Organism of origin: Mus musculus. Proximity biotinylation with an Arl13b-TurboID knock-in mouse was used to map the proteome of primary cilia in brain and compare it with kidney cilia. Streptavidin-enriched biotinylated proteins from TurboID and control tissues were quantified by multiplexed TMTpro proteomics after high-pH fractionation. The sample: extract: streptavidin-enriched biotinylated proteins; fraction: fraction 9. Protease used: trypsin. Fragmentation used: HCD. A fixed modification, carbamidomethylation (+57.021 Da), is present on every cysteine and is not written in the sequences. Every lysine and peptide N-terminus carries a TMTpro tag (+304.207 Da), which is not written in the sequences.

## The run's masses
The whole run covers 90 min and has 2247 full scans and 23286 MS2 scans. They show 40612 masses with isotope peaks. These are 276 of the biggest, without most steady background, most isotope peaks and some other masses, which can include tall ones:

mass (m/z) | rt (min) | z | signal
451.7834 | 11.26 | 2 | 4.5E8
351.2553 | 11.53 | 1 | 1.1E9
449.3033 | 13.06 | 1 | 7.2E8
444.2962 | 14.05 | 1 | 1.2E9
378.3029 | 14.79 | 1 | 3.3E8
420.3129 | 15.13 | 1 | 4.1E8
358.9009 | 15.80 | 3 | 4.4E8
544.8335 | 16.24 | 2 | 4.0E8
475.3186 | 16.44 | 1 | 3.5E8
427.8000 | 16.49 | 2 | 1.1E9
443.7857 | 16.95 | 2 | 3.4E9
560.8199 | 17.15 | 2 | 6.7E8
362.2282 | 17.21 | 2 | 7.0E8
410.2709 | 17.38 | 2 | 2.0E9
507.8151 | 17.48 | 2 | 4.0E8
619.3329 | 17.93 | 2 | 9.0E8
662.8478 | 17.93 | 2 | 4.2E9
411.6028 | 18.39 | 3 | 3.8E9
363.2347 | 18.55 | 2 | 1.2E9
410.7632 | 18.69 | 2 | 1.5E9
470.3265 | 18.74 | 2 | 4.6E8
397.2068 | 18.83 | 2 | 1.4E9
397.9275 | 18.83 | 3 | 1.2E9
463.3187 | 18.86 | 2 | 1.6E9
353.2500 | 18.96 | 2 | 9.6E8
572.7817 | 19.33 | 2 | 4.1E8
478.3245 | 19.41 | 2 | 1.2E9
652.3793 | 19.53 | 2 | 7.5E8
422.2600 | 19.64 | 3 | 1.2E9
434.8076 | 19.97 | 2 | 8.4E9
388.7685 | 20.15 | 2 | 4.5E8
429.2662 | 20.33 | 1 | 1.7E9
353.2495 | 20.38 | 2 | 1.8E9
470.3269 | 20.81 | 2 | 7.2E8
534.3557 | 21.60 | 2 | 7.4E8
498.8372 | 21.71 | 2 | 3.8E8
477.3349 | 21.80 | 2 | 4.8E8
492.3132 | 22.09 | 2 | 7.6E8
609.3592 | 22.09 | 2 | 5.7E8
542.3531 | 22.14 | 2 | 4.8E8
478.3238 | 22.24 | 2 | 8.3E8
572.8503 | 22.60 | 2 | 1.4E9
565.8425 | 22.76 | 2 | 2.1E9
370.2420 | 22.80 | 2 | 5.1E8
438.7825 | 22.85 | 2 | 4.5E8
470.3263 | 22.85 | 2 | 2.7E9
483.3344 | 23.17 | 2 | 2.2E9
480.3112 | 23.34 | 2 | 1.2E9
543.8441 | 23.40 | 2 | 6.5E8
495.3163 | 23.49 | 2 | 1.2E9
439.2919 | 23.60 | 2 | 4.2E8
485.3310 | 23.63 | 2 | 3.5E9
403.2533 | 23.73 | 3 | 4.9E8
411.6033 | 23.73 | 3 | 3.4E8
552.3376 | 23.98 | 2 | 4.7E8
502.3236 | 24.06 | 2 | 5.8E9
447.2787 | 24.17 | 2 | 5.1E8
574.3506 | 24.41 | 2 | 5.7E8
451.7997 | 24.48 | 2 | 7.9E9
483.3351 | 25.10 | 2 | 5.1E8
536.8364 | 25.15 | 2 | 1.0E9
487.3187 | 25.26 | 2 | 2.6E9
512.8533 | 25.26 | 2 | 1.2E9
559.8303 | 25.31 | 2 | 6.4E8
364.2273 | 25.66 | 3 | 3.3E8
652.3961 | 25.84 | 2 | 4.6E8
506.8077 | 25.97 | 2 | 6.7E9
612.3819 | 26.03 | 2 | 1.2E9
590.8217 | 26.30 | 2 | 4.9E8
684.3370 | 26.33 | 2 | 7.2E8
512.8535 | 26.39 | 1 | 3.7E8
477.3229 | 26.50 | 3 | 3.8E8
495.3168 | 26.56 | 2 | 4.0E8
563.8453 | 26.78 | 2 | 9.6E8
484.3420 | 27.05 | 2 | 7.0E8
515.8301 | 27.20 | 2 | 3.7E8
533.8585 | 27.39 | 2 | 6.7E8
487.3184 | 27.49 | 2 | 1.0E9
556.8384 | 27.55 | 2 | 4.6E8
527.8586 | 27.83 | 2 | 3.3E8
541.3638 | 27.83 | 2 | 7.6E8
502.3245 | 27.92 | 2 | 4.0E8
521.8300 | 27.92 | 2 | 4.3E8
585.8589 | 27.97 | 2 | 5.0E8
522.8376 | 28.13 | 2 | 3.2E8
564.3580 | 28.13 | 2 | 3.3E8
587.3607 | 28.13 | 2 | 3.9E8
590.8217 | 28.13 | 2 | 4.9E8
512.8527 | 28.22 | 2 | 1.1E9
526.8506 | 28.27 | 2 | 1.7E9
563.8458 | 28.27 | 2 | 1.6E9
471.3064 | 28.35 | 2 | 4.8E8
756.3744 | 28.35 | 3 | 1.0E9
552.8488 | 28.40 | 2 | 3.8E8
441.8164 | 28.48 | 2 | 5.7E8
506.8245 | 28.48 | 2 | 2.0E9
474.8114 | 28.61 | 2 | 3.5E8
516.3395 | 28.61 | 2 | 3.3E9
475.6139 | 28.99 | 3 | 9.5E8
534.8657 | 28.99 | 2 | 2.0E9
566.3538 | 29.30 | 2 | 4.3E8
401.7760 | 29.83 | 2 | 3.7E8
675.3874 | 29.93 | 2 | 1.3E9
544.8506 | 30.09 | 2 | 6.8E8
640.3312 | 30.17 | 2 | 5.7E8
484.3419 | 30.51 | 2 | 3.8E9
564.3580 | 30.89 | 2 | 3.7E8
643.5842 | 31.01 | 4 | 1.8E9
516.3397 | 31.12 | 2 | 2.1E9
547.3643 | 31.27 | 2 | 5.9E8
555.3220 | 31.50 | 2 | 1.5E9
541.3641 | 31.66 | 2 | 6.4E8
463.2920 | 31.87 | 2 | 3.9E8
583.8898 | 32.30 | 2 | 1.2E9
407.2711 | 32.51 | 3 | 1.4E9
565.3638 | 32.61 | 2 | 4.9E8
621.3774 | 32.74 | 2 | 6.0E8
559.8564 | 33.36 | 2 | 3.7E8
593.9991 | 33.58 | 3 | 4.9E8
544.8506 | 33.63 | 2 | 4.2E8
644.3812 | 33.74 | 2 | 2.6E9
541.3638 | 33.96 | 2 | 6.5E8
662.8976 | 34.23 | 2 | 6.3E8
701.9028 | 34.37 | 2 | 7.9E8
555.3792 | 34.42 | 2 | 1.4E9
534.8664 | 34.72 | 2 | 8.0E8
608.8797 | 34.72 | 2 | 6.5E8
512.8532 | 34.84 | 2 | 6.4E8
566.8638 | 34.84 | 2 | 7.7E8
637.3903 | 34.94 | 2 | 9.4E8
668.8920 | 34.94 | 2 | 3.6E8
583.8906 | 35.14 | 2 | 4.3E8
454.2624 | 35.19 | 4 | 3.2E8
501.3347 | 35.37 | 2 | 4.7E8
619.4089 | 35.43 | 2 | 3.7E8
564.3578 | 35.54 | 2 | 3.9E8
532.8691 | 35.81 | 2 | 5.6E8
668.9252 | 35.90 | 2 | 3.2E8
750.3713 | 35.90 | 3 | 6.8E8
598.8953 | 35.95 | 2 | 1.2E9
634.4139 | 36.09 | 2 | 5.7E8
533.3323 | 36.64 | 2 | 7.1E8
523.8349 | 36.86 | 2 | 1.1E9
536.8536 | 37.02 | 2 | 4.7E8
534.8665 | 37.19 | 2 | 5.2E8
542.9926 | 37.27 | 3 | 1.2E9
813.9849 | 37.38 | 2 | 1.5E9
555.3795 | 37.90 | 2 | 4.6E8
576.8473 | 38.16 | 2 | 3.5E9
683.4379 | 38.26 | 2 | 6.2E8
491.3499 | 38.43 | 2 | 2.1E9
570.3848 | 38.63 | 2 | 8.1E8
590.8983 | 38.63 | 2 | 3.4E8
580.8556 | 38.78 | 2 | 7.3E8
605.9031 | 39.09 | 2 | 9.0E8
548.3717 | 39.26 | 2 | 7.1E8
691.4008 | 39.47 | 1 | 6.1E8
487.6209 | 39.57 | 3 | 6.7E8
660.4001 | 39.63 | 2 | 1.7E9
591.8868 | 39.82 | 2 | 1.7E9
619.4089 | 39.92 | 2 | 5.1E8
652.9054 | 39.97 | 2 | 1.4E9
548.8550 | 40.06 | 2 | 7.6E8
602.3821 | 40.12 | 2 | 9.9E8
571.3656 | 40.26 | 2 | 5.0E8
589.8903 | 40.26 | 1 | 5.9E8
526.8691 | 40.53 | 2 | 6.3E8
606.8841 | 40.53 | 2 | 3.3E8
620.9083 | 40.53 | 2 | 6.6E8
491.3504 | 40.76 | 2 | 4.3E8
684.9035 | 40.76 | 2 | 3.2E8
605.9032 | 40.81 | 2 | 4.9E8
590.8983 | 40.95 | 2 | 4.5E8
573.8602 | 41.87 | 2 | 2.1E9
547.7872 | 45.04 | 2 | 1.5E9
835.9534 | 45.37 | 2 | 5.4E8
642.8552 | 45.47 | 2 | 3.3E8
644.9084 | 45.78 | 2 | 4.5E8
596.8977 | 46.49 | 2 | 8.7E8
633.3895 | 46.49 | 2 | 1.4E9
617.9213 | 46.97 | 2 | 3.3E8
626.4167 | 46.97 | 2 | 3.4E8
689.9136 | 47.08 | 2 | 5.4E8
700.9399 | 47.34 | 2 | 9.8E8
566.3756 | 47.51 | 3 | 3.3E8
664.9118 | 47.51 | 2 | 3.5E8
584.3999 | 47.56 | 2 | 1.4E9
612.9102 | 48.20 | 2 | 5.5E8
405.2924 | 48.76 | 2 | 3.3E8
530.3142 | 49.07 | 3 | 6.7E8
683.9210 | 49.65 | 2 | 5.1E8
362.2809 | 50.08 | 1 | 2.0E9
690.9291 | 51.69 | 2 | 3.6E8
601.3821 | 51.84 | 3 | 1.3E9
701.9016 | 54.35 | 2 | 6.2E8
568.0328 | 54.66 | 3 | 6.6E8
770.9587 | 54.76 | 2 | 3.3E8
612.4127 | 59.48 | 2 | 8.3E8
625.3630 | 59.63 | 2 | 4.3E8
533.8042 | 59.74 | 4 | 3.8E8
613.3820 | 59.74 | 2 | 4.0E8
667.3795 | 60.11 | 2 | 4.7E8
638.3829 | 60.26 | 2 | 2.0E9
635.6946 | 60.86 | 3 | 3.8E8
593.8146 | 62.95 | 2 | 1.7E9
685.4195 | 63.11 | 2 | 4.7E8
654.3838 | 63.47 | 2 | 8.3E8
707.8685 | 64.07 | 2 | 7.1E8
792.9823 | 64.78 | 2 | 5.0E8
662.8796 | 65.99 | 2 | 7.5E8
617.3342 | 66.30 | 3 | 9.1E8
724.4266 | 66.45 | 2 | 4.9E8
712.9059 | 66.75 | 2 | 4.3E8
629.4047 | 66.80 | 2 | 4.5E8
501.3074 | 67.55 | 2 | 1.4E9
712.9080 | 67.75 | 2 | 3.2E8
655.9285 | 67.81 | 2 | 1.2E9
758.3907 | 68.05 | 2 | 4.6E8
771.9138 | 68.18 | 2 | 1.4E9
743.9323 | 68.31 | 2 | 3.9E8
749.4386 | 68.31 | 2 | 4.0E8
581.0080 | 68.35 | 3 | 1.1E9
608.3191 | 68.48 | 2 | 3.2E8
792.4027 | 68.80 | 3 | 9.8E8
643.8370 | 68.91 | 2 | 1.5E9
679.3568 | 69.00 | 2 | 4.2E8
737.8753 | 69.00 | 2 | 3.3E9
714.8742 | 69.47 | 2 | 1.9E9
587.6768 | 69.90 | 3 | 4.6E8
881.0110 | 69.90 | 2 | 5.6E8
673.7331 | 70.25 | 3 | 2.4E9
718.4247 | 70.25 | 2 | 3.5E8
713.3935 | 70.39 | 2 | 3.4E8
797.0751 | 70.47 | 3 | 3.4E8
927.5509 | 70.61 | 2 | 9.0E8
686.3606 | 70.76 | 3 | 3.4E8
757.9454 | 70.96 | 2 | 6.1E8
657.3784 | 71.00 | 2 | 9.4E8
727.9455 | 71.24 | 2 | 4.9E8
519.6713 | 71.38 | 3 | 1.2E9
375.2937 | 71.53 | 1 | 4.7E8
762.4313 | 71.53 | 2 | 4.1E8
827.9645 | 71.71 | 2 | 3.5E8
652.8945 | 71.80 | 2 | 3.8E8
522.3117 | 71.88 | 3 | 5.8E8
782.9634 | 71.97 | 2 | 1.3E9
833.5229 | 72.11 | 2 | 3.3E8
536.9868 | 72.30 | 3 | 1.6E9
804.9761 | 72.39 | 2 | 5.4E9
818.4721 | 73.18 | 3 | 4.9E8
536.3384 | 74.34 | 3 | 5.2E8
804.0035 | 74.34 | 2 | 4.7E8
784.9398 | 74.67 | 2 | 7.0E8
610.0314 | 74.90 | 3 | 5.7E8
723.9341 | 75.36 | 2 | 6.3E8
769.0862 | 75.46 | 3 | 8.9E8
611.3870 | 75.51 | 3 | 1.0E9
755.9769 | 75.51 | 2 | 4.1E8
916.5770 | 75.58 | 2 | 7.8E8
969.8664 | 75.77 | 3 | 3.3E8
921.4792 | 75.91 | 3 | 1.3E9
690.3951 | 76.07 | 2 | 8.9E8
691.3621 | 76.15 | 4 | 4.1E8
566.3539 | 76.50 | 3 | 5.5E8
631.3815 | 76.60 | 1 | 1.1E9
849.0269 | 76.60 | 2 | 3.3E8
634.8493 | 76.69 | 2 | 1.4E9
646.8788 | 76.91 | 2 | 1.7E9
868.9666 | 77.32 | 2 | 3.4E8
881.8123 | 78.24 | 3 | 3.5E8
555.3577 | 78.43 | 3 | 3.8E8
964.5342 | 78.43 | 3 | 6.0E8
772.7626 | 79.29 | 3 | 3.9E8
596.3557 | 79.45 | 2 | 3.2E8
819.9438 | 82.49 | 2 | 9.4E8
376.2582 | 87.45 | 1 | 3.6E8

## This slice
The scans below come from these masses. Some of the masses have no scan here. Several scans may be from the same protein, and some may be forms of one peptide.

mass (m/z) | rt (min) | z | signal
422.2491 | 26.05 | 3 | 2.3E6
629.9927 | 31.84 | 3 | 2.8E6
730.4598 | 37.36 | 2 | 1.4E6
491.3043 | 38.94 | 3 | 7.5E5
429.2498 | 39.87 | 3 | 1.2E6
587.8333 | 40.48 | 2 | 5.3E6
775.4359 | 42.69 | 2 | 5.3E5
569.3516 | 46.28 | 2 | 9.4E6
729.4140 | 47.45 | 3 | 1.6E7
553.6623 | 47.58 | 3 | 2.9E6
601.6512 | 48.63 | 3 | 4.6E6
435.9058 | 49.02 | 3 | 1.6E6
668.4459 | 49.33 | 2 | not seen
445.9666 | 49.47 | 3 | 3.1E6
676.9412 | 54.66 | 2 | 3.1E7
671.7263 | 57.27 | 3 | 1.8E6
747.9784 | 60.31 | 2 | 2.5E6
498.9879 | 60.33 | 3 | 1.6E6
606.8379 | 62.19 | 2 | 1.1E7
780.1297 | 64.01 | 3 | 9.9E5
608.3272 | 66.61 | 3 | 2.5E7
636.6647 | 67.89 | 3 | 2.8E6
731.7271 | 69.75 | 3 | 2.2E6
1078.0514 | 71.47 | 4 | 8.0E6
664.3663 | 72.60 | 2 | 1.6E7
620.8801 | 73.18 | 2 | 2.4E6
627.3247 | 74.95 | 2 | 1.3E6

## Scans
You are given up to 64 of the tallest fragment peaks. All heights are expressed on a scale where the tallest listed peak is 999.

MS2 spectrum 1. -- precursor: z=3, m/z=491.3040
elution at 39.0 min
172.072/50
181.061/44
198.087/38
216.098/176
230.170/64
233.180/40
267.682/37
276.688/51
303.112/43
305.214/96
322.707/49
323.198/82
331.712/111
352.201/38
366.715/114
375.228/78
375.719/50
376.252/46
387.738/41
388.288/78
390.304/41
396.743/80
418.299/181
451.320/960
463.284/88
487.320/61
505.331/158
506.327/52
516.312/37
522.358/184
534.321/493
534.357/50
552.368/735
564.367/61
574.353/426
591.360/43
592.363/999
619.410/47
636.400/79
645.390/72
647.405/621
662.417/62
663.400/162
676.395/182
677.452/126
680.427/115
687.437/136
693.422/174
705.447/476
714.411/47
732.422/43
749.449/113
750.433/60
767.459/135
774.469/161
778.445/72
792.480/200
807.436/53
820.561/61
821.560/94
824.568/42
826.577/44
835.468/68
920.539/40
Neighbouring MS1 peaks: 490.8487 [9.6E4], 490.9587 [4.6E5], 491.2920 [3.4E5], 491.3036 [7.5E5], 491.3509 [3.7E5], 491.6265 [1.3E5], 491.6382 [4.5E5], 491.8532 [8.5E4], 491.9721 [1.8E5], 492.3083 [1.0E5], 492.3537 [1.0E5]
Putative peptide: ISSISQTK (prob. 0.99)
Source protein: Neurobeachin (Nbea, Q9EPN1)
Labelled peaks:
b3: 592.363
y1: 451.320
y2: 552.368
b4: 705.447
b3-H2O: 574.353
b5: 792.480
b1: 418.299
int(SQ): 216.098
y3-NH3: 663.400
b5-H2O: 774.469
b2: 505.331
b4-H2O: 687.437
y4: 767.459
a4: 677.452
y3: 680.427
y4-H2O: 749.449
y3-H2O^2: 331.712
tag ion: 305.214
y6^3: 323.198
y4-H2O^2: 375.228
y3-H2O: 662.417
b2-H2O: 487.320
a3: 564.367
y4-NH3: 750.433
y2^2: 276.688
y4-NH3^2: 375.719
y2-H2O: 534.357
a1: 390.304
b6: 920.539
int(SQ-H2O): 198.087
y2-H2O^2: 267.682

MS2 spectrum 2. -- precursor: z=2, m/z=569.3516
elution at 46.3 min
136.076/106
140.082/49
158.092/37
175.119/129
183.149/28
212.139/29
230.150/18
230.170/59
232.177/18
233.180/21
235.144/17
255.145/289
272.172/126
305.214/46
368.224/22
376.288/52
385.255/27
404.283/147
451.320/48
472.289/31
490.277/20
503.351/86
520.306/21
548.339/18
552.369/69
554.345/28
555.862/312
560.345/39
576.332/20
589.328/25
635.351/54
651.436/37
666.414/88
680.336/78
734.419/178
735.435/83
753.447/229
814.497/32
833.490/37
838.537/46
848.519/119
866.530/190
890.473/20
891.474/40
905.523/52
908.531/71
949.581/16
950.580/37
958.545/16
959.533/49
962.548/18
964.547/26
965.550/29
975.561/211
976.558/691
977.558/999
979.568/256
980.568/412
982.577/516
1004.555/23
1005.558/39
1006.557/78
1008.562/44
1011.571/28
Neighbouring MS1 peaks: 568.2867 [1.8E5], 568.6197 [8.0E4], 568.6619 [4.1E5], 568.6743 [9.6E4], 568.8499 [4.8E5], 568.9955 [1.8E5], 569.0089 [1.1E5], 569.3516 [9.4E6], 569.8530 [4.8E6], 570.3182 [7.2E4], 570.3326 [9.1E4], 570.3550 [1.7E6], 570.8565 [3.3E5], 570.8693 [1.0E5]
Putative peptide: VVYSLPR (prob. 0.99)
Source protein: Neurobeachin (Nbea, Q9EPN1)
Labelled peaks:
y2-NH3: 255.145
b4: 753.447
b5: 866.530
y6: 734.419
b1: 404.283
y1: 175.119
y2: 272.172
b5-H2O: 848.519
imm(Y): 136.076
b3: 666.414
b2: 503.351
b4-H2O: 735.435
y5: 635.351
a1: 376.288
tag ion: 305.214
a5: 838.537
precursor-H2O^2: 560.345
y1-NH3: 158.092
y4: 472.289
y3: 385.255

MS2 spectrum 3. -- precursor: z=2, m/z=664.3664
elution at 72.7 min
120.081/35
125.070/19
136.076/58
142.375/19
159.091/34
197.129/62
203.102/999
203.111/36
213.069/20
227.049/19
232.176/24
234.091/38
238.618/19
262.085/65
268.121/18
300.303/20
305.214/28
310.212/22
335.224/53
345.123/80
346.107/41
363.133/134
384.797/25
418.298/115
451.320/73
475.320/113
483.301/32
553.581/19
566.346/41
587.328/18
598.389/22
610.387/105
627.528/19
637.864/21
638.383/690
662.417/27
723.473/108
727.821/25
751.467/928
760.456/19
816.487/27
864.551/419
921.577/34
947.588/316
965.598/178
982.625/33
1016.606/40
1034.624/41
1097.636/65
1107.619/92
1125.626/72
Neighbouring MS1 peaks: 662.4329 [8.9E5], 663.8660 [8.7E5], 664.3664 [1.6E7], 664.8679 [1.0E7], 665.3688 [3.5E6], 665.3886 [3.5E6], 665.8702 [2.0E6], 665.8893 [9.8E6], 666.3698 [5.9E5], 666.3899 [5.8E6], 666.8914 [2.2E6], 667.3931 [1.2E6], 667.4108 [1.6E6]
Putative peptide: LGYILTCPS (prob. 0.99)
Source protein: Creatine kinase B-type (Ckb, Q04447) (or a close relative)
Labelled peaks:
y2: 203.102
b4: 751.467
b3: 638.383
b5: 864.551
b6-H2O: 947.588
b6: 965.598
y3: 363.133
b1: 418.298
b2: 475.320
a4: 723.473
a3: 610.387
b7-H2O: 1107.619
y3-H2O: 345.123
b7: 1125.626
int(TC): 262.085
a7: 1097.636
imm(Y): 136.076
int(TC-CO): 234.091
tag ion: 305.214

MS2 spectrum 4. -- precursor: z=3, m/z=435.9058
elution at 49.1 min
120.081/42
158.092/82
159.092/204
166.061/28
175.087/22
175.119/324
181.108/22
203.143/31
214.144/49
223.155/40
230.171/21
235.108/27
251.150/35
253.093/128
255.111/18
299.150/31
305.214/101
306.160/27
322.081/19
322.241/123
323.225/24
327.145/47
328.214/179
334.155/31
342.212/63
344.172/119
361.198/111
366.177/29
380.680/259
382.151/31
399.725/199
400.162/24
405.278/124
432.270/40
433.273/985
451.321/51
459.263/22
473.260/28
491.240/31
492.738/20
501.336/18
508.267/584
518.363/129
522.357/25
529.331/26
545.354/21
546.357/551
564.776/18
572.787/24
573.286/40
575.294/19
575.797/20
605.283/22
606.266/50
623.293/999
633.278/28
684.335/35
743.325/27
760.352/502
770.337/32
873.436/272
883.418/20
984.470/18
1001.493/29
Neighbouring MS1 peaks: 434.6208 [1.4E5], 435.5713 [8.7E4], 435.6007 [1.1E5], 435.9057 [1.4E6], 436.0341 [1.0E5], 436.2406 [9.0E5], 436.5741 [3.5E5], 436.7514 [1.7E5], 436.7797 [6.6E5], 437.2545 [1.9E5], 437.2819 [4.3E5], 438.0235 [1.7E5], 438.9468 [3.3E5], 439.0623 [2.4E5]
Putative peptide: QLHDFWR (prob. 0.99)
Source protein: Neurobeachin (Nbea, Q9EPN1)
Labelled peaks:
y4: 623.293
b1: 433.273
y3: 508.267
b2: 546.357
y5: 760.352
y1: 175.119
y6: 873.436
y5^2: 380.680
imm(W): 159.092
b4^2: 399.725
a2: 518.363
int(HD): 253.093
a1: 405.278
y2-NH3: 344.172
y2: 361.198
tag ion: 305.214
y1-NH3: 158.092
b3^2: 342.212
y4-NH3: 606.266
imm(F): 120.081
int(LH-CO): 223.155
int(LH): 251.150
y3-NH3: 491.240
int(FW): 334.155
int(LHD): 366.177
b5^2: 473.260
int(FW-CO): 306.160
y5-NH3: 743.325
b2-NH3: 529.331
int(HDF): 400.162
y4-H2O: 605.283

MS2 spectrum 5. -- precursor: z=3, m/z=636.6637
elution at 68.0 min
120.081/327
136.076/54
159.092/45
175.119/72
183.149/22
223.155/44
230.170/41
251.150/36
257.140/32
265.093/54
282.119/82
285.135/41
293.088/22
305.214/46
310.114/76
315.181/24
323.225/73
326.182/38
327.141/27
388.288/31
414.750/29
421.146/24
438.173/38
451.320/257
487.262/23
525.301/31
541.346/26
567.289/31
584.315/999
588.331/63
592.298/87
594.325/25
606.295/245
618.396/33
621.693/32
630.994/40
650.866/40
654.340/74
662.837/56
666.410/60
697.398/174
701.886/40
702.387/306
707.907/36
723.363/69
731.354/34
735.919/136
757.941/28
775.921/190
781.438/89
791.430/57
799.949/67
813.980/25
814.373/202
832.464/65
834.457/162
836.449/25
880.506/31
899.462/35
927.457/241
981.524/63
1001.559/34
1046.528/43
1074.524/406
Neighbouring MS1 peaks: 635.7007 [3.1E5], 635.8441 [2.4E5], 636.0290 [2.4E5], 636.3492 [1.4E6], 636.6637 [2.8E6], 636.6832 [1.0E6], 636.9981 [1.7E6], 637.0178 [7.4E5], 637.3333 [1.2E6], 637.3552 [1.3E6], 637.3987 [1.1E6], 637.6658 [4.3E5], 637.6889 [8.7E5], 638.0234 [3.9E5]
Putative peptide: GYECLFHIPGSPAR (prob. 0.99)
Source protein: Plexin-A1 (Plxna1, P70206)
Labelled peaks:
y6: 584.315
b6: 1074.524
imm(F): 120.081
b7^2: 606.295
b5: 927.457
b4: 814.373
y7: 697.398
y8: 834.457
b3: 654.340
y1: 175.119
y9: 981.524
b8^2: 662.837
imm(Y): 136.076
tag ion: 305.214
int(HI-CO): 223.155
a6: 1046.528
int(FH): 285.135
y3-NH3: 326.182
int(HI): 251.150
a5: 899.462
int(FH-CO): 257.140
y6-NH3: 567.289
b2: 525.301
y5: 487.262

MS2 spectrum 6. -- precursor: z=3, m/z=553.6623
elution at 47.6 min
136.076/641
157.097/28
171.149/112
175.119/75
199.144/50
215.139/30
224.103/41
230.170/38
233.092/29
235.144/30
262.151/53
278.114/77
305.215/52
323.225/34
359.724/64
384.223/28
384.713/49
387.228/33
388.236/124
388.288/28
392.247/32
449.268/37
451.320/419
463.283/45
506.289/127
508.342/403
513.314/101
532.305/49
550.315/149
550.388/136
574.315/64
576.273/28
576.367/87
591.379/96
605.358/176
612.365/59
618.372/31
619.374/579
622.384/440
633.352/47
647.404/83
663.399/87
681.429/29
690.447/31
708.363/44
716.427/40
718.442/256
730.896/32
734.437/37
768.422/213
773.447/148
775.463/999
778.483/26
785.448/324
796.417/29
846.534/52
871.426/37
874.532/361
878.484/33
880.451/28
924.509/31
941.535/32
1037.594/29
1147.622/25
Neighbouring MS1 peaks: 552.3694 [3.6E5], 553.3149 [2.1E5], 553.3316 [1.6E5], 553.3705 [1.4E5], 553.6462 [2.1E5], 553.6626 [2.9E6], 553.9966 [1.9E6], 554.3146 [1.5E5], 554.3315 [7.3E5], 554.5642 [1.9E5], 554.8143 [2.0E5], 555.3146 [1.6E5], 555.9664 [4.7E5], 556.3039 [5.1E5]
Putative peptide: SGGLVGVYNGK (prob. 0.99)
Source protein: Prenylcysteine oxidase 1 (Pcyox1, Q9CQF9)
Labelled peaks:
b6: 775.463
imm(Y): 136.076
b4: 619.374
y3: 622.384
y1: 451.320
y2: 508.342
b7: 874.532
y4: 785.448
b5: 718.442
y4-NH3: 768.422
y3-NH3: 605.358
b3: 506.289
a4: 591.379
int(YN): 278.114
tag ion: 305.215
a7: 846.534
y4-NH3^2: 384.713
b2: 449.268
b1: 392.247
y6: 941.535
a5: 690.447
y6-NH3: 924.509
b8: 1037.594
int(VG): 157.097

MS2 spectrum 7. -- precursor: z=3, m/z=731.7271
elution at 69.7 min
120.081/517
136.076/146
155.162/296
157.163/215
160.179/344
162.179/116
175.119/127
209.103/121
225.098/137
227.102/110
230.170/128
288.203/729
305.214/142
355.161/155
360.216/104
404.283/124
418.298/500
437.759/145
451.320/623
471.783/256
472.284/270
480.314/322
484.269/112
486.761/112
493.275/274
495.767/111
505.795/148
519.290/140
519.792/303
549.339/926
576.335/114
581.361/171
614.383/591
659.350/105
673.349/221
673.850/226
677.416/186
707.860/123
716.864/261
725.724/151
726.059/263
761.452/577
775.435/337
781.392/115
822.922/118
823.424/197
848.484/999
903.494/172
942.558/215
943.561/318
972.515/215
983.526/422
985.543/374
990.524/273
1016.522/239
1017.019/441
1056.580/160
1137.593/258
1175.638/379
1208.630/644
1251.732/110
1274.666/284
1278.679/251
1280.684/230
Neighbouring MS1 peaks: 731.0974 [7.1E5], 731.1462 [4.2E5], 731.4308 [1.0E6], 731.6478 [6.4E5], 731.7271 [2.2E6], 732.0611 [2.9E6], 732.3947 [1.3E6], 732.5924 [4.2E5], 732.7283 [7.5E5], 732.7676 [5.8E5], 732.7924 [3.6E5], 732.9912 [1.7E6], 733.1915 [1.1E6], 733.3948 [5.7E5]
Putative peptide: LMPEQSFAHSFYK (prob. 0.99)
Source protein: Neurobeachin (Nbea, Q9EPN1)
Labelled peaks:
y4: 848.484
b2: 549.339
b8: 1208.630
y1: 451.320
y2: 614.383
y3: 761.452
imm(F): 120.081
b1: 418.298
y5: 985.543
b4: 775.435
y6-H2O^2: 519.792
y5^2: 493.275
b6: 990.524
precursor-NH3^3: 726.059
b10^2: 716.864
b7: 1137.593
b9^2+i: 673.850
b9^2: 673.349
b6-H2O: 972.515
y11^2+i: 823.424
b5: 903.494
y6: 1056.580
int(PEQ): 355.161
precursor-H2O^3: 725.724
imm(Y): 136.076
tag ion: 305.214
int(HS): 225.098
b10-H2O^2: 707.860
int(AH): 209.103
y11^2: 822.922
b11-H2O^2: 781.392
y5-H2O^2: 484.269
int(PE): 227.102

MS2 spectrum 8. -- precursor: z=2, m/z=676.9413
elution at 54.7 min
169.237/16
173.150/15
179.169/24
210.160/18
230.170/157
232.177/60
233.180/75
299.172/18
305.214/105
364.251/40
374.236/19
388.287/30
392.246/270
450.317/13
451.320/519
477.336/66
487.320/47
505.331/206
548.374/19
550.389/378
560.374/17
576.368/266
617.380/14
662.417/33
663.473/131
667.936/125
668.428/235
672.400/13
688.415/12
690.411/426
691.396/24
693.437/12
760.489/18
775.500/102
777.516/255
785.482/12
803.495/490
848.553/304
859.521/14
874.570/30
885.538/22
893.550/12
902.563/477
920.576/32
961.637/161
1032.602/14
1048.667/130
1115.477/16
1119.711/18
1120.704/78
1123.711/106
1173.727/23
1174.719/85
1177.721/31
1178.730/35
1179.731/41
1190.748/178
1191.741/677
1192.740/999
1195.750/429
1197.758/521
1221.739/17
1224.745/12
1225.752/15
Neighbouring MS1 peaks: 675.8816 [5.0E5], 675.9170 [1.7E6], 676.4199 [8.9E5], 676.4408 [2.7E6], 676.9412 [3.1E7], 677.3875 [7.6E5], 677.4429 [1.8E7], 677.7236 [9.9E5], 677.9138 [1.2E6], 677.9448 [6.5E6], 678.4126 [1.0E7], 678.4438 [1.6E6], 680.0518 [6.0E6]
Putative peptide: SIANIVK (prob. 0.99)
Source protein: T-complex protein 1 subunit alpha (Tcp1, P11983)
Labelled peaks:
y1: 451.320
b5: 803.495
b6: 902.563
b4: 690.411
y2: 550.389
y5: 848.553
b1: 392.246
b3: 576.368
y4: 777.516
precursor-NH3^2: 668.428
b2: 505.331
y6: 961.637
y3: 663.473
precursor-H2O^2: 667.936
tag ion: 305.214
a5: 775.500
a2: 477.336
b2-H2O: 487.320
a1: 364.251
a4: 662.417
a6: 874.570
b6-NH3: 885.538
a3: 548.374
int(IAN): 299.172
y4-NH3: 760.489
b4-H2O: 672.400
b5-H2O: 785.482

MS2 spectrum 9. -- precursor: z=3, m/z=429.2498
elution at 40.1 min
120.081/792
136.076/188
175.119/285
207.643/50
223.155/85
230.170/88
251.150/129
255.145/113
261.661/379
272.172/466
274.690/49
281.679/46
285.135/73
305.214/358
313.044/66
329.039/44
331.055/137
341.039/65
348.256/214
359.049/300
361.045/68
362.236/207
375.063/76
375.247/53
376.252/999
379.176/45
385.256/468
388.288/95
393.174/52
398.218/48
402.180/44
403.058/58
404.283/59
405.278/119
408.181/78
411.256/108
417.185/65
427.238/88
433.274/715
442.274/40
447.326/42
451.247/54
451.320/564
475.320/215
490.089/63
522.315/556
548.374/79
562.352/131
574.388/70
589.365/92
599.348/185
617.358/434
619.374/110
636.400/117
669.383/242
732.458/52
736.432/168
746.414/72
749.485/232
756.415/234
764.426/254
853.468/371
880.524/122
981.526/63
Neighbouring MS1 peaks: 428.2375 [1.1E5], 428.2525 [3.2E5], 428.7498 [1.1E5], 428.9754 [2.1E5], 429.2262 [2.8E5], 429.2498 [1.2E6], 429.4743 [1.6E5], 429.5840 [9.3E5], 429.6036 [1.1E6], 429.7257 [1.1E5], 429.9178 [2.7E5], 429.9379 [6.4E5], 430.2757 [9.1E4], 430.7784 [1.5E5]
Putative peptide: GAPSFHLPR (prob. 0.99)
Source protein: Nitric oxide synthase 1 (Nos1, Q9Z0J4)
Labelled peaks:
imm(F): 120.081
b2: 433.274
y4: 522.315
y3: 385.256
y2: 272.172
b4: 617.358
y4^2: 261.661
y7: 853.468
tag ion: 305.214
y1: 175.119
b5: 764.426
y5: 669.383
y6: 756.415
b1: 362.236
b4-H2O: 599.348
a5: 736.432
int(HL): 251.150
a2: 405.278
y2-NH3: 255.145
a4: 589.365
y7^2: 427.238
int(HL-CO): 223.155
int(FH): 285.135
b5-H2O: 746.414
b6^2: 451.247
int(FHL): 398.218

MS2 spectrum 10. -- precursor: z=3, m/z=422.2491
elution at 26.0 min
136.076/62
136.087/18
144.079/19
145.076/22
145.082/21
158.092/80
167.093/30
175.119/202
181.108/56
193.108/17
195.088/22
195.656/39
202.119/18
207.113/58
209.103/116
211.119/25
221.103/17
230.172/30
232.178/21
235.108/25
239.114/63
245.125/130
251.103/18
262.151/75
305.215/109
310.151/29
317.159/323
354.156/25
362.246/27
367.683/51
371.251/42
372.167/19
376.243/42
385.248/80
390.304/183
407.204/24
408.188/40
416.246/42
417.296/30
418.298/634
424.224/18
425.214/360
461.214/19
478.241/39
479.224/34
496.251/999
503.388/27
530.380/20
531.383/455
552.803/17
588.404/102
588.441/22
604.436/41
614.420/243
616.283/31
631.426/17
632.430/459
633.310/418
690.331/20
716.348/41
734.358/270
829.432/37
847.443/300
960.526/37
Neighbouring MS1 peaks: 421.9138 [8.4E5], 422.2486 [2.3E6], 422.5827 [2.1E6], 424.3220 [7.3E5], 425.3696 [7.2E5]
Putative peptide: ILTHAYSR (prob. 0.99)
Source protein: Translation initiation factor eIF2B subunit alpha (Eif2b1, Q99LC8)
Labelled peaks:
y4: 496.251
b1: 418.298
b3: 632.430
b2: 531.383
y5: 633.310
y3: 425.214
y5^2: 317.159
y7: 847.443
y6: 734.358
b3-H2O: 614.420
y1: 175.119
a1: 390.304
y2-NH3: 245.125
int(HA): 209.103
tag ion: 305.215
y1-NH3: 158.092
b4^2: 385.248
y2: 262.151
int(TH): 239.114
imm(Y): 136.076
int(AY-CO): 207.113
int(HA-CO): 181.108
y6^2: 367.683
precursor-H2O^3: 416.246
b4-H2O^2: 376.243
y6-H2O: 716.348
a3: 604.436
y3-NH3: 408.188
y4-H2O: 478.241
y7-H2O: 829.432
y4-NH3: 479.224
y5-NH3: 616.283
int(THA): 310.151
a2: 503.388
int(AY): 235.108
int(TH-CO): 211.119
y3-H2O: 407.204
int(HAY): 372.167
y7^2: 424.224
int(YS): 251.103
int(TH-H2O): 221.103

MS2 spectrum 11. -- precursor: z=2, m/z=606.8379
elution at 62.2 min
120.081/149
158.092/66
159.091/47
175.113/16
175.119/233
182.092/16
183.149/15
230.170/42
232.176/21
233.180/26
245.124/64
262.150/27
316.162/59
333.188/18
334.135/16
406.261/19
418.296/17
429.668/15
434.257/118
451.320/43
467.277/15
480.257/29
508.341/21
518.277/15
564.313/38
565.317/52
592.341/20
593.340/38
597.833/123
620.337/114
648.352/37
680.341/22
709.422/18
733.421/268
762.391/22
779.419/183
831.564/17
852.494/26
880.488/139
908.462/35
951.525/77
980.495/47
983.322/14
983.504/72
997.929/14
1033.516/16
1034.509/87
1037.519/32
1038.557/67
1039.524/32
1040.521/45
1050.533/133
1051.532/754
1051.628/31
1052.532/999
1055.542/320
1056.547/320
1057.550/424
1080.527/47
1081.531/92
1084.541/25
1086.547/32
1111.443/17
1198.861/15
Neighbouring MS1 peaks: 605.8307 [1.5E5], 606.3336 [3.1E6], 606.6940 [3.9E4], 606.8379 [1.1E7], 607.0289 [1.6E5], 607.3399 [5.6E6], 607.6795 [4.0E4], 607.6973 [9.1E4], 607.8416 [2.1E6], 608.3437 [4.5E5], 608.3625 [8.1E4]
Putative peptide: EWLFASR (prob. 0.99)
Source protein: Vacuolar protein sorting-associated protein 18 homolog (Vps18, Q8R307)
Labelled peaks:
b3: 733.421
y1: 175.119
y6: 779.419
imm(F): 120.081
b4: 880.488
precursor-H2O^2: 597.833
b1: 434.257
b2: 620.337
b5: 951.525
b6: 1038.557
y1-NH3: 158.092
y2-NH3: 245.124
y3-NH3: 316.162
imm(W): 159.091
y5: 593.340
y4: 480.257
y2: 262.150
a4: 852.494
y6-NH3: 762.391
a2: 592.341
a1: 406.261
y3: 333.188
int(WLFA): 518.277

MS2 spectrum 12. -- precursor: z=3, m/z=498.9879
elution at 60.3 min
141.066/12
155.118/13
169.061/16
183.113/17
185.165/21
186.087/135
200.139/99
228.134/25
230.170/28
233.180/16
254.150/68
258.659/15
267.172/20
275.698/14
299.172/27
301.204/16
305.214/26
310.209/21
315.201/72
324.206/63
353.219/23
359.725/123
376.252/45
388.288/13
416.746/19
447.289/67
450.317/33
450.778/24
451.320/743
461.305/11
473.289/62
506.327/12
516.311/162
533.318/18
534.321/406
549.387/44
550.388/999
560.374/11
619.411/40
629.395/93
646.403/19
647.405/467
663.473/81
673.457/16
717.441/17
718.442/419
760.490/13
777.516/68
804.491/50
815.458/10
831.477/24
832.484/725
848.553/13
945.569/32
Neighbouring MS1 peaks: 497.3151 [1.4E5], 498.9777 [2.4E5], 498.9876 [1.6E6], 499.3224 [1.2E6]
Compared with scan 8, this peptide measures about 142.07 Da heavier. Recurring here: scan 8's y1, y2, y3, y4 and y5. Moved by the same mass: that scan's b1 to 534.321 (b3 here), b2 to 647.405 (b4 here), b3 to 718.442 (b5 here), b4 to 832.484 (b6 here), b5 to 945.569 (b7 here).
Putative peptide: AASIANIVK (prob. 0.99)
Source protein: T-complex protein 1 subunit alpha (Tcp1, P11983)
Labelled peaks:
y2: 550.388
y1: 451.320
b6: 832.484
b4: 647.405
b5: 718.442
b3: 534.321
b3-H2O: 516.311
int(AN): 186.087
int(NI-CO): 200.139
b4-H2O: 629.395
y3: 663.473
y4: 777.516
b2: 447.289
a6: 804.491
b1: 376.252
a4: 619.411
b7: 945.569
int(IAN): 299.172
tag ion: 305.214
int(NI): 228.134
y2^2: 275.698
y4-NH3: 760.490
y5: 848.553
a3: 506.327
b6-NH3: 815.458

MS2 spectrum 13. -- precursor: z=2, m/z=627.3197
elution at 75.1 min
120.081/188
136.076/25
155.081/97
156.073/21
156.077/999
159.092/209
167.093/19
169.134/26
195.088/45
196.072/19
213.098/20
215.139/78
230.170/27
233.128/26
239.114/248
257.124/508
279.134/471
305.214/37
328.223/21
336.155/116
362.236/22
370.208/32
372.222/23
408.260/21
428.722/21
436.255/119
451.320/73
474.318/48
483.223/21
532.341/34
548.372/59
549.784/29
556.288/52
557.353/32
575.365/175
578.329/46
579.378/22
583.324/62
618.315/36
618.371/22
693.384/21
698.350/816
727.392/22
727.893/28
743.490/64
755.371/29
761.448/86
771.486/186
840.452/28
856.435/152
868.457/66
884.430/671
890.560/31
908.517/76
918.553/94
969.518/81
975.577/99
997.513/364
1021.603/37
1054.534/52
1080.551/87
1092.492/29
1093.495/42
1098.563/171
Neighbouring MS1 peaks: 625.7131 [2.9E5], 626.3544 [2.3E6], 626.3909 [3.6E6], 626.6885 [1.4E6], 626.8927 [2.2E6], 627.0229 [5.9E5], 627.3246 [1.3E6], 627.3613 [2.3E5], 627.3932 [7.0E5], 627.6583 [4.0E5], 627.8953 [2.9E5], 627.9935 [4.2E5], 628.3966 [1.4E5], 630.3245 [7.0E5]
Putative peptide: MFDWITH (prob. 0.99)
Source protein: Triple functional domain protein (Trio, Q0KL02)
Labelled peaks:
y1: 156.077
b3: 698.350
b4: 884.430
y2: 257.124
b5: 997.513
y2-H2O: 239.114
imm(W): 159.092
imm(F): 120.081
b6: 1098.563
a4: 856.435
b1: 436.255
b6-H2O: 1080.551
a5: 969.518
int(IT): 215.139
b2: 583.324
y4: 556.288
tag ion: 305.214
precursor-H2O^2: 618.315
y3: 370.208
a1: 408.260

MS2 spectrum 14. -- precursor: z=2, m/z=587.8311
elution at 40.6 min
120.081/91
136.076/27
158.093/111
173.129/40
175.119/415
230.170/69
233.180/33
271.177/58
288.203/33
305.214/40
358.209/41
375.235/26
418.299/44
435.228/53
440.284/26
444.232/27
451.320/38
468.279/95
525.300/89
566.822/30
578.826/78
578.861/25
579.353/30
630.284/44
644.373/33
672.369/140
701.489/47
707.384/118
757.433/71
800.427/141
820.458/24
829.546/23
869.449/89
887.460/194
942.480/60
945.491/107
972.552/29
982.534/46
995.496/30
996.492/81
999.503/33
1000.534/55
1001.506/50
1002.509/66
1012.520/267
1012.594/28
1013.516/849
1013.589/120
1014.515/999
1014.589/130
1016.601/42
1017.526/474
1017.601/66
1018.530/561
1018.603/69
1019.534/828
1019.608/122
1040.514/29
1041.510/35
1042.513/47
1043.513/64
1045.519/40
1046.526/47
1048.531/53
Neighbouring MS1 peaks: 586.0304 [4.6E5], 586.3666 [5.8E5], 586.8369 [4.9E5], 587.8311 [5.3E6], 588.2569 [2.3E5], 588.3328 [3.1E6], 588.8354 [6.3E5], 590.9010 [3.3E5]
Putative peptide: YGFQSLR (prob. 0.99)
Source protein: Prenylcysteine oxidase 1 (Pcyox1, Q9CQF9)
Labelled peaks:
y1: 175.119
b5: 887.460
b4: 800.427
b3: 672.369
y6: 707.384
y1-NH3: 158.093
b1: 468.279
imm(F): 120.081
b2: 525.300
b5-H2O: 869.449
precursor-H2O^2: 578.826
y2-NH3: 271.177
b6: 1000.534
b6-H2O: 982.534
y3-NH3: 358.209
tag ion: 305.214
a3: 644.373
y2: 288.203
a6: 972.552
imm(Y): 136.076
y3: 375.235
a1: 440.284

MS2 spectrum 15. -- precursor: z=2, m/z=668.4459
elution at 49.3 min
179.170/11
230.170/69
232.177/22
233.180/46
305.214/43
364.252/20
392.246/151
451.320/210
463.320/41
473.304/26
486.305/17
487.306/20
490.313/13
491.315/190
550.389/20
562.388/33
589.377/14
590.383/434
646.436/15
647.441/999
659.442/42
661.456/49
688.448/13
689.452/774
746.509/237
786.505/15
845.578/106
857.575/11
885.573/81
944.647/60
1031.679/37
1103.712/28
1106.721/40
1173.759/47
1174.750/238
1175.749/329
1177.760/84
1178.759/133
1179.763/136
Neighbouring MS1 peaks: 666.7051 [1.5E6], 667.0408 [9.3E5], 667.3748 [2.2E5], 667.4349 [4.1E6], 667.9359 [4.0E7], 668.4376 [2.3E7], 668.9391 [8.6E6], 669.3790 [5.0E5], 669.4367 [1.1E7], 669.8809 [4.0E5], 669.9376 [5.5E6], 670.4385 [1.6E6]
Putative peptide: SVVVPVK (prob. 0.99)
Source protein: Neurobeachin (Nbea, Q9EPN1)
Labelled peaks:
y3: 647.441
b4: 689.452
b3: 590.383
y4: 746.509
y1: 451.320
b2: 491.315
b1: 392.246
y5: 845.578
b6: 885.573
y6: 944.647
a4: 661.456
tag ion: 305.214
precursor-H2O^2: 659.442
a2: 463.320
a3: 562.388
b2-H2O: 473.304
a1: 364.252
y2: 550.389
b5: 786.505
a6: 857.575

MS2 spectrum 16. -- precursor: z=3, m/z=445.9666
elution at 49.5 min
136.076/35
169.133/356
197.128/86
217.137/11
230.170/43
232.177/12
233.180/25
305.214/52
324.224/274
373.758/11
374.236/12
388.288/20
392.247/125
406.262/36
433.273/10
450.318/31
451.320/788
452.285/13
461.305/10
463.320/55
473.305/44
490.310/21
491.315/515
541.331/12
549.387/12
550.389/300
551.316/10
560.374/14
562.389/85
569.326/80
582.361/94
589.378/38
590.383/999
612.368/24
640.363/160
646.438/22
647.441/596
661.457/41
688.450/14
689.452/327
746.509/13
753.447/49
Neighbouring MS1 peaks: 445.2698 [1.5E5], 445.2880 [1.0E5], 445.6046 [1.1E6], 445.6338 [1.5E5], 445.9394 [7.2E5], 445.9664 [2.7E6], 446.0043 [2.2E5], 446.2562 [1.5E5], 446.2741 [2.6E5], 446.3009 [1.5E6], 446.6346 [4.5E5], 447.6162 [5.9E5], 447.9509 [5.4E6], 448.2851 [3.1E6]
The same neutral mass as scan 15, in a different charge state and at about the same time. Recurring here: that scan's b1, b2, b3, b4, y1, y2, y3 and y4.
Putative peptide: SVVVPVK (prob. 0.99)
Source protein: Neurobeachin (Nbea, Q9EPN1)
Labelled peaks:
b3: 590.383
y1: 451.320
y3: 647.441
b2: 491.315
int(VP-CO): 169.133
b4: 689.452
y2: 550.389
y3^2: 324.224
b1: 392.247
int(VP): 197.128
a3: 562.389
a2: 463.320
tag ion: 305.214
b2-H2O: 473.305
a4: 661.457
y4: 746.509
y4^2: 373.758

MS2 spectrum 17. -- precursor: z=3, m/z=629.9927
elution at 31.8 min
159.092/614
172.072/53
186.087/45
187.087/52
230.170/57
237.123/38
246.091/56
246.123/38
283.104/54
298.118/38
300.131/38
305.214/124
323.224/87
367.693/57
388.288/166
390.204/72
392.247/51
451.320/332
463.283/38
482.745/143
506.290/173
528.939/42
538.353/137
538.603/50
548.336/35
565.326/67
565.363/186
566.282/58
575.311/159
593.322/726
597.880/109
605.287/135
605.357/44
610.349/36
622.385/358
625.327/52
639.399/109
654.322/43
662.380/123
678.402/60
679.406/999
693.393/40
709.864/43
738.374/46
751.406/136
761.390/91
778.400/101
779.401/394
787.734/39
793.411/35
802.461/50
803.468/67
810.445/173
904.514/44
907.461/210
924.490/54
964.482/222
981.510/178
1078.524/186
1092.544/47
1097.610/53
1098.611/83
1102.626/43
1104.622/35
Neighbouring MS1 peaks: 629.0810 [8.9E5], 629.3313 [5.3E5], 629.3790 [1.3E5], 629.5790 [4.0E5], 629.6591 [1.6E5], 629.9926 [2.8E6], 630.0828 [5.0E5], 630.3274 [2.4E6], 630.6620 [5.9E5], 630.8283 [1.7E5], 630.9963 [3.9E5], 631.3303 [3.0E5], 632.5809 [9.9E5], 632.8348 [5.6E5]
Putative peptide: SNSWQGNMGGNK (prob. 0.99)
Source protein: Isoform 8 of Disintegrin and metalloproteinase domain-containing protein 22 (Adam22, Q9R1V6-10) (or a close relative)
Labelled peaks:
y4: 679.406
b3: 593.322
imm(W): 159.092
b4: 779.401
y3: 622.385
y1: 451.320
b6: 964.482
b5: 907.461
b7: 1078.524
y2: 565.363
y7: 981.510
y5: 810.445
b2: 506.290
b3-H2O: 575.311
y7-NH3^2: 482.745
a4: 751.406
tag ion: 305.214
y4-NH3: 662.380
b4-H2O: 761.390
a3: 565.326
int(NM): 246.091
y6: 924.490
int(GN): 172.072
b1: 392.247
y8-NH3: 1092.544
int(QG): 186.087
y3-NH3: 605.357
int(QGN): 300.131
y2-NH3: 548.336

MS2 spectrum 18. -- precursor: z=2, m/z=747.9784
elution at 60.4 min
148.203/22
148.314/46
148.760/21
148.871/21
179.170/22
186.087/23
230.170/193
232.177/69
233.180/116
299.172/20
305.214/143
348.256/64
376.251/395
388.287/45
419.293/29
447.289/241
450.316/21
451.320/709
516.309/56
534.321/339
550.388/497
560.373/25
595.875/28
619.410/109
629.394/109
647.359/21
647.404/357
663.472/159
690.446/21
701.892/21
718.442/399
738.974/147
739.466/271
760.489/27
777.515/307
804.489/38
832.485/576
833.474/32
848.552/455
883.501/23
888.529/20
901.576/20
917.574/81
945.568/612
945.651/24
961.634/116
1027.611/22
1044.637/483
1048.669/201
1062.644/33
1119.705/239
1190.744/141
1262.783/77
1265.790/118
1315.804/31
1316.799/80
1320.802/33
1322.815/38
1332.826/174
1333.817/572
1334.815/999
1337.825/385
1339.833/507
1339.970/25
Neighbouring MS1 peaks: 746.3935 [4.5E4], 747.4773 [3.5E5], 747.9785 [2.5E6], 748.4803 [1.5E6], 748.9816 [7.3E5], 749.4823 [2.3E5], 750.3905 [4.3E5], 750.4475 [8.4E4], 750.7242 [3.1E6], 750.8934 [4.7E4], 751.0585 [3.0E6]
Same neutral mass as scan 12, in a different charge state and at about the same time. The peaks in common include scan 12's b5, b6, b7, y1, y2, y3, y4 and y5.
Putative peptide: AASIANIVK (prob. 0.99)
Source protein: T-complex protein 1 subunit alpha (Tcp1, P11983)
Labelled peaks:
y1: 451.320
b7: 945.568
b6: 832.485
y2: 550.388
b8: 1044.637
y5: 848.552
b5: 718.442
b1: 376.251
b4: 647.404
b3: 534.321
y4: 777.515
precursor-NH3^2: 739.466
b2: 447.289
y8: 1119.705
y7: 1048.669
y3: 663.472
precursor-H2O^2: 738.974
tag ion: 305.214
y6: 961.634
a4: 619.410
b4-H2O: 629.394
a7: 917.574
a1: 348.256
b3-H2O: 516.309
a6: 804.489
a2: 419.293
y4-NH3: 760.489
int(AN): 186.087
b8-NH3: 1027.611
a5: 690.446
int(IAN): 299.172

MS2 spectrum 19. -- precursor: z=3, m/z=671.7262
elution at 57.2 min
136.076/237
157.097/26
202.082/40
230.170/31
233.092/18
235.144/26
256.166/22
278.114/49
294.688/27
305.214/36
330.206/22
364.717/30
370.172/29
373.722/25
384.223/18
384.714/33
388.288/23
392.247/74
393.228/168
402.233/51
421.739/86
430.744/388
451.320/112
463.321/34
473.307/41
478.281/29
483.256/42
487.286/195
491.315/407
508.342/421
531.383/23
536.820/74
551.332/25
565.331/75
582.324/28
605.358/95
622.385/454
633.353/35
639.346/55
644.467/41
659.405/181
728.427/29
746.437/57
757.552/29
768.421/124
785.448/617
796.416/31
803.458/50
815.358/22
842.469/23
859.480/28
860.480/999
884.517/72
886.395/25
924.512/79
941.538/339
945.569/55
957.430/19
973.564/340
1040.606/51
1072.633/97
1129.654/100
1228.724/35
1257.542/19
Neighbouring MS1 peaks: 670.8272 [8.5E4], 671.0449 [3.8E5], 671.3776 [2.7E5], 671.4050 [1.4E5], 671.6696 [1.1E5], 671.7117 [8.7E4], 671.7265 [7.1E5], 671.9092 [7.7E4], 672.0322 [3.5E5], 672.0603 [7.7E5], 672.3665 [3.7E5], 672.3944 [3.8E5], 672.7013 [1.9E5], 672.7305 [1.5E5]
Against scan 6, the neutral mass is about 354.19 Da heavier. The peaks in common include that scan's b1, y1, y2, y3, y4 and y6. Moved by the same mass: scan 6's b2 to 803.458 (b6 here), b3 to 860.480 (b7 here), b4 to 973.564 (b8 here), b5 to 1072.633 (b9 here), b6 to 1129.654 (b10 here).
Putative peptide: SVPASGGLVGVYNGK (prob. 0.99)
Source protein: Prenylcysteine oxidase 1 (Pcyox1, Q9CQF9)
Labelled peaks:
b7: 860.480
y4: 785.448
y3: 622.385
y2: 508.342
b2: 491.315
b8: 973.564
y6: 941.538
imm(Y): 136.076
b4: 659.405
y4^2: 393.228
y4-NH3: 768.421
y1: 451.320
b10: 1129.654
b9: 1072.633
y3-NH3: 605.358
y6-NH3: 924.512
b1: 392.247
y5: 884.517
b5: 746.437
a8: 945.569
y7: 1040.606
b6: 803.458
int(YN): 278.114
int(PASGGL): 483.256
b2-H2O: 473.307
int(SGG): 202.082
tag ion: 305.214
b11: 1228.724
a2: 463.321
y4-NH3^2: 384.714
b5-H2O: 728.427
int(PASGG): 370.172
int(VG): 157.097
b7-H2O: 842.469
int(VGV): 256.166

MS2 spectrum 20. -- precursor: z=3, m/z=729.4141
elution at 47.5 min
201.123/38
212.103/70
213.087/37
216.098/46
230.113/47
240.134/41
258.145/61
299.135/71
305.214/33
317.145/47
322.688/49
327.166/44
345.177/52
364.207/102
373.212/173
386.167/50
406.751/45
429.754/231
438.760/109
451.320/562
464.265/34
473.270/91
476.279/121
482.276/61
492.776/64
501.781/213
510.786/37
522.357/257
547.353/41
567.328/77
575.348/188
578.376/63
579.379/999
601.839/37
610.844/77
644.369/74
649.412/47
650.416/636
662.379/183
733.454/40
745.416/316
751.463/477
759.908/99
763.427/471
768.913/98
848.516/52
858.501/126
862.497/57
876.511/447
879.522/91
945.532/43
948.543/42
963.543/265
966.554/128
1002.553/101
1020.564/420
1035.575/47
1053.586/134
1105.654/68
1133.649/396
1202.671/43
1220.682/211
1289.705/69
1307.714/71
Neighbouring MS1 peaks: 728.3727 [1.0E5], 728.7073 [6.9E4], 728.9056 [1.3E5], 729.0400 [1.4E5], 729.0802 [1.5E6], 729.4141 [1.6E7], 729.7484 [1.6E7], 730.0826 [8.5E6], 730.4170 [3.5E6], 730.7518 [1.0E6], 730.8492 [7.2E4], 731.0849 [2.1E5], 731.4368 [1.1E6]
Putative peptide: GNVSTISGLSSQTAGAK (prob. 0.99)
Source protein: Neurobeachin (Nbea, Q9EPN1)
Labelled peaks:
y3: 579.379
y4: 650.416
y1: 451.320
y5: 751.463
b5: 763.427
b6: 876.511
b8: 1020.564
b9: 1133.649
b5-H2O: 745.416
b7: 963.543
y2: 522.357
b10: 1220.682
b3: 575.348
b4: 662.379
y8: 1053.586
y7: 966.554
b6-H2O: 858.501
b2: 476.279
b8-H2O: 1002.553
y6: 879.522
b4-H2O: 644.369
int(SQT-H2O): 299.135
b11: 1307.714
int(QT-H2O): 212.103
b11-H2O: 1289.705
a9: 1105.654
int(ISG): 258.145
y6-NH3: 862.497
int(SGLS): 345.177
a6: 848.516
int(SQT): 317.145
y8-H2O: 1035.575
int(QT): 230.113
int(SQ): 216.098
b7-H2O: 945.532
b10-H2O: 1202.671
y7-H2O: 948.543
a3: 547.353
int(ISG-H2O): 240.134
y5-H2O: 733.454
int(IS): 201.123
tag ion: 305.214

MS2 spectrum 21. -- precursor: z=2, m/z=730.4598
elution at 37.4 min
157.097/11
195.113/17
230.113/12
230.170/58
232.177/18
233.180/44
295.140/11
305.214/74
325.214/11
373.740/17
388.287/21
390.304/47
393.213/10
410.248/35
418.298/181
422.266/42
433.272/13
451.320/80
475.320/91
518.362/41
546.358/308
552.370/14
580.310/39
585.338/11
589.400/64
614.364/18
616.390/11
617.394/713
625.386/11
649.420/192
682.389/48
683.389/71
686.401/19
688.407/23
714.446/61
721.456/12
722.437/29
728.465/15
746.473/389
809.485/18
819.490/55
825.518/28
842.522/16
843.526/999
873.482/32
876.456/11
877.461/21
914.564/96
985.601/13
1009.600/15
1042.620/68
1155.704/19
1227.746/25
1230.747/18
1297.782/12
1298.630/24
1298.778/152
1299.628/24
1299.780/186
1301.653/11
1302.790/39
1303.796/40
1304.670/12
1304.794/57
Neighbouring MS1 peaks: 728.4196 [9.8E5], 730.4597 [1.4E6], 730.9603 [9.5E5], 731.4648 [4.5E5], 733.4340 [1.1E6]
Putative peptide: LGAAPPPTK (prob. 0.99)
Source protein: Vacuolar protein sorting-associated protein 18 homolog (Vps18, Q8R307)
Labelled peaks:
y5: 843.526
b4: 617.394
y4: 746.473
b3: 546.358
y3: 649.420
b1: 418.298
y6: 914.564
b2: 475.320
y1: 451.320
tag ion: 305.214
y8: 1042.620
a4: 589.400
b5: 714.446
a1: 390.304
y5^2: 422.266
a3: 518.362
y5-H2O: 825.518
y4^2: 373.740
int(PP): 195.113
y4-H2O: 728.465
b8: 1009.600
y2: 552.370
y7: 985.601
precursor-H2O^2: 721.456
int(PPPT): 393.213

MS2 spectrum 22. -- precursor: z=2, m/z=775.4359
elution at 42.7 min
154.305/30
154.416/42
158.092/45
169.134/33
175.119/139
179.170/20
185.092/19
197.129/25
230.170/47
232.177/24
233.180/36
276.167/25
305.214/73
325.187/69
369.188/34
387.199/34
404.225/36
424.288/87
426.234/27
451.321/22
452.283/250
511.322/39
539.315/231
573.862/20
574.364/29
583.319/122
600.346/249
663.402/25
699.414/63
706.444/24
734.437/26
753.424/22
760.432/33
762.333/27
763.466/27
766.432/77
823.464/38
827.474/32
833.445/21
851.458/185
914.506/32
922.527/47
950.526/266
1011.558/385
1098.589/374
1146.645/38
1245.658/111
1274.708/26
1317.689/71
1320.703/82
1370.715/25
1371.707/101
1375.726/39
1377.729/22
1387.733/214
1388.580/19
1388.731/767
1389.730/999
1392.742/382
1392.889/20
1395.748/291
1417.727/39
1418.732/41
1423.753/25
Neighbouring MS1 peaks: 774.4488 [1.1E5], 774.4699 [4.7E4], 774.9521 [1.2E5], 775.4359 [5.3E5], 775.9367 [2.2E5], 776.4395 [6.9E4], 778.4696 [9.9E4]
Putative peptide: FSPSQVPVQTR (prob. 0.99)
Source protein: Calmodulin-regulated spectrin-associated protein 3 (Camsap3, Q80VC9)
Labelled peaks:
y9: 1011.558
y10: 1098.589
b6: 950.526
b1: 452.283
y5: 600.346
b2: 539.315
b5: 851.458
y1: 175.119
y5-NH3: 583.319
a1: 424.288
precursor-H2O^2: 766.432
tag ion: 305.214
int(QVP): 325.187
y6: 699.414
a6: 922.527
y1-NH3: 158.092
a2: 511.322
b8: 1146.645
a5: 823.464
y3: 404.225
y3-NH3: 387.199
int(VP-CO): 169.134
y7: 827.474
y8: 914.506
int(PVQT): 426.234
b9: 1274.708
int(VP): 197.129
y2: 276.167
b5-H2O: 833.445
int(SP): 185.092

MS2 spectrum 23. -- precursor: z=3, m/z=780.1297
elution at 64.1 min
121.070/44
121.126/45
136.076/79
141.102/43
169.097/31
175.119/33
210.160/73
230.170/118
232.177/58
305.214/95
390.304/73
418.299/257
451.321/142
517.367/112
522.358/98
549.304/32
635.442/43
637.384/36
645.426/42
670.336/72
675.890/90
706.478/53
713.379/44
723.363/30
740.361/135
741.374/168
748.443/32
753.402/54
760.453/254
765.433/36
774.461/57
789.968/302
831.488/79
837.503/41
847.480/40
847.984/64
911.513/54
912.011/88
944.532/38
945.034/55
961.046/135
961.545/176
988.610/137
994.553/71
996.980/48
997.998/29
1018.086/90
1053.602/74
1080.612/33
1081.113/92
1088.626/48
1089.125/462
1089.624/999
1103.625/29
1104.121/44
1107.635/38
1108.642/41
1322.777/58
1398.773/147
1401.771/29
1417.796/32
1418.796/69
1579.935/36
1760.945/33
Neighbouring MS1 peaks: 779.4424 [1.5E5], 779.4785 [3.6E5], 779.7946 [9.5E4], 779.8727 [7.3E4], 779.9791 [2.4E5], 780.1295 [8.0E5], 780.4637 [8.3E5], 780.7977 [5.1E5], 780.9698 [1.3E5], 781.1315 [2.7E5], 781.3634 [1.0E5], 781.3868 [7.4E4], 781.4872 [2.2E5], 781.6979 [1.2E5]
Putative peptide: LVQDAYLSRPGQALAK (prob. 0.99)
Source protein: Plexin-A1 (Plxna1, P70206)
Labelled peaks:
b7-H2O: 1089.624
y12^2: 789.968
b1: 418.299
b4: 760.453
y15^2+i: 961.545
y1: 451.321
y7: 988.610
y15^2: 961.046
b2: 517.367
y2: 522.358
tag ion: 305.214
b9^2: 675.890
y14^2+i: 912.011
b5: 831.488
imm(Y): 136.076
a1: 390.304
b6: 994.553
y13^2+i: 847.984
precursor-NH3^3: 774.461
b15^2+i: 945.034
y14^2: 911.513
y4: 706.478
y3: 635.442
b3: 645.426
b7+i: 1108.642
y13^2: 847.480
b15^2: 944.532
b7: 1107.635

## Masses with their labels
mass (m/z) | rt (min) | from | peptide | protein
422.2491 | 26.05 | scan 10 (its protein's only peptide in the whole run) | ILTHAYSR | Eif2b1 (rests on one peptide)
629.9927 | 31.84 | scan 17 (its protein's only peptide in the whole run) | SNSWQGNMGGNK | Adam22 (or a close relative) (rests on one peptide)
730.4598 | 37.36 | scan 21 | LGAAPPPTK | Vps18
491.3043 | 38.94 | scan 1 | ISSISQTK | Nbea
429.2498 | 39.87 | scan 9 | GAPSFHLPR | Nos1
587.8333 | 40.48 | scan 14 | YGFQSLR | Pcyox1
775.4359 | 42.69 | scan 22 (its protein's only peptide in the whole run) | FSPSQVPVQTR | Camsap3 (rests on one peptide)
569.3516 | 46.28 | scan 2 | VVYSLPR | Nbea
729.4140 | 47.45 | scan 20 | GNVSTISGLSSQTAGAK | Nbea
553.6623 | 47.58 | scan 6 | SGGLVGVYNGK | Pcyox1
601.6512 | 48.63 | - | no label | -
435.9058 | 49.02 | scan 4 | QLHDFWR | Nbea
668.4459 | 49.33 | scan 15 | SVVVPVK | Nbea
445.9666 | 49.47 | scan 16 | SVVVPVK | Nbea
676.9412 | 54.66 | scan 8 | SIANIVK | Tcp1
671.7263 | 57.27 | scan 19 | SVPASGGLVGVYNGK | Pcyox1
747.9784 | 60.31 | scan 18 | AASIANIVK | Tcp1
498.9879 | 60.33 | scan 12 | AASIANIVK | Tcp1
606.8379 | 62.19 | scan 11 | EWLFASR | Vps18
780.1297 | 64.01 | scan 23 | LVQDAYLSRPGQALAK | Plxna1
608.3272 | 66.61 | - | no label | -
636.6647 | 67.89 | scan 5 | GYECLFHIPGSPAR | Plxna1
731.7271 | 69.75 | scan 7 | LMPEQSFAHSFYK | Nbea
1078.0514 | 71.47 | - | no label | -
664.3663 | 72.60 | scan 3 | LGYILTCPS | Ckb (or a close relative)
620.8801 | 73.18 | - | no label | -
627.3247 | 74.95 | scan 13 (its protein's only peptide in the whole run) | MFDWITH | Trio (rests on one peptide)

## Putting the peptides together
- Scans 1, 2, 4, 7, 15, 16 and 20: 6 peptides of Neurobeachin (Nbea, Q9EPN1). These scans cover residues 969-985, 1620-1632, 1722-1729, 1780-1786, 2051-2057 and 2240-2246 of its 2936 residues.
- Scans 5 and 23: 2 peptides of Plexin-A1 (Plxna1, P70206). These scans cover residues 309-324 and 739-752 of its 1894 residues.
- Scans 6, 14 and 19: 3 peptides of Prenylcysteine oxidase 1 (Pcyox1, Q9CQF9). These scans cover residues 110-124 and 145-151 of its 505 residues.
- Scans 8, 12 and 18: 2 peptides of T-complex protein 1 subunit alpha (Tcp1, P11983). These scans cover residues 25-33 of its 556 residues.
- Scans 11 and 21: 2 peptides of Vacuolar protein sorting-associated protein 18 homolog (Vps18, Q8R307). These scans cover residues 534-540 and 902-910 of its 973 residues.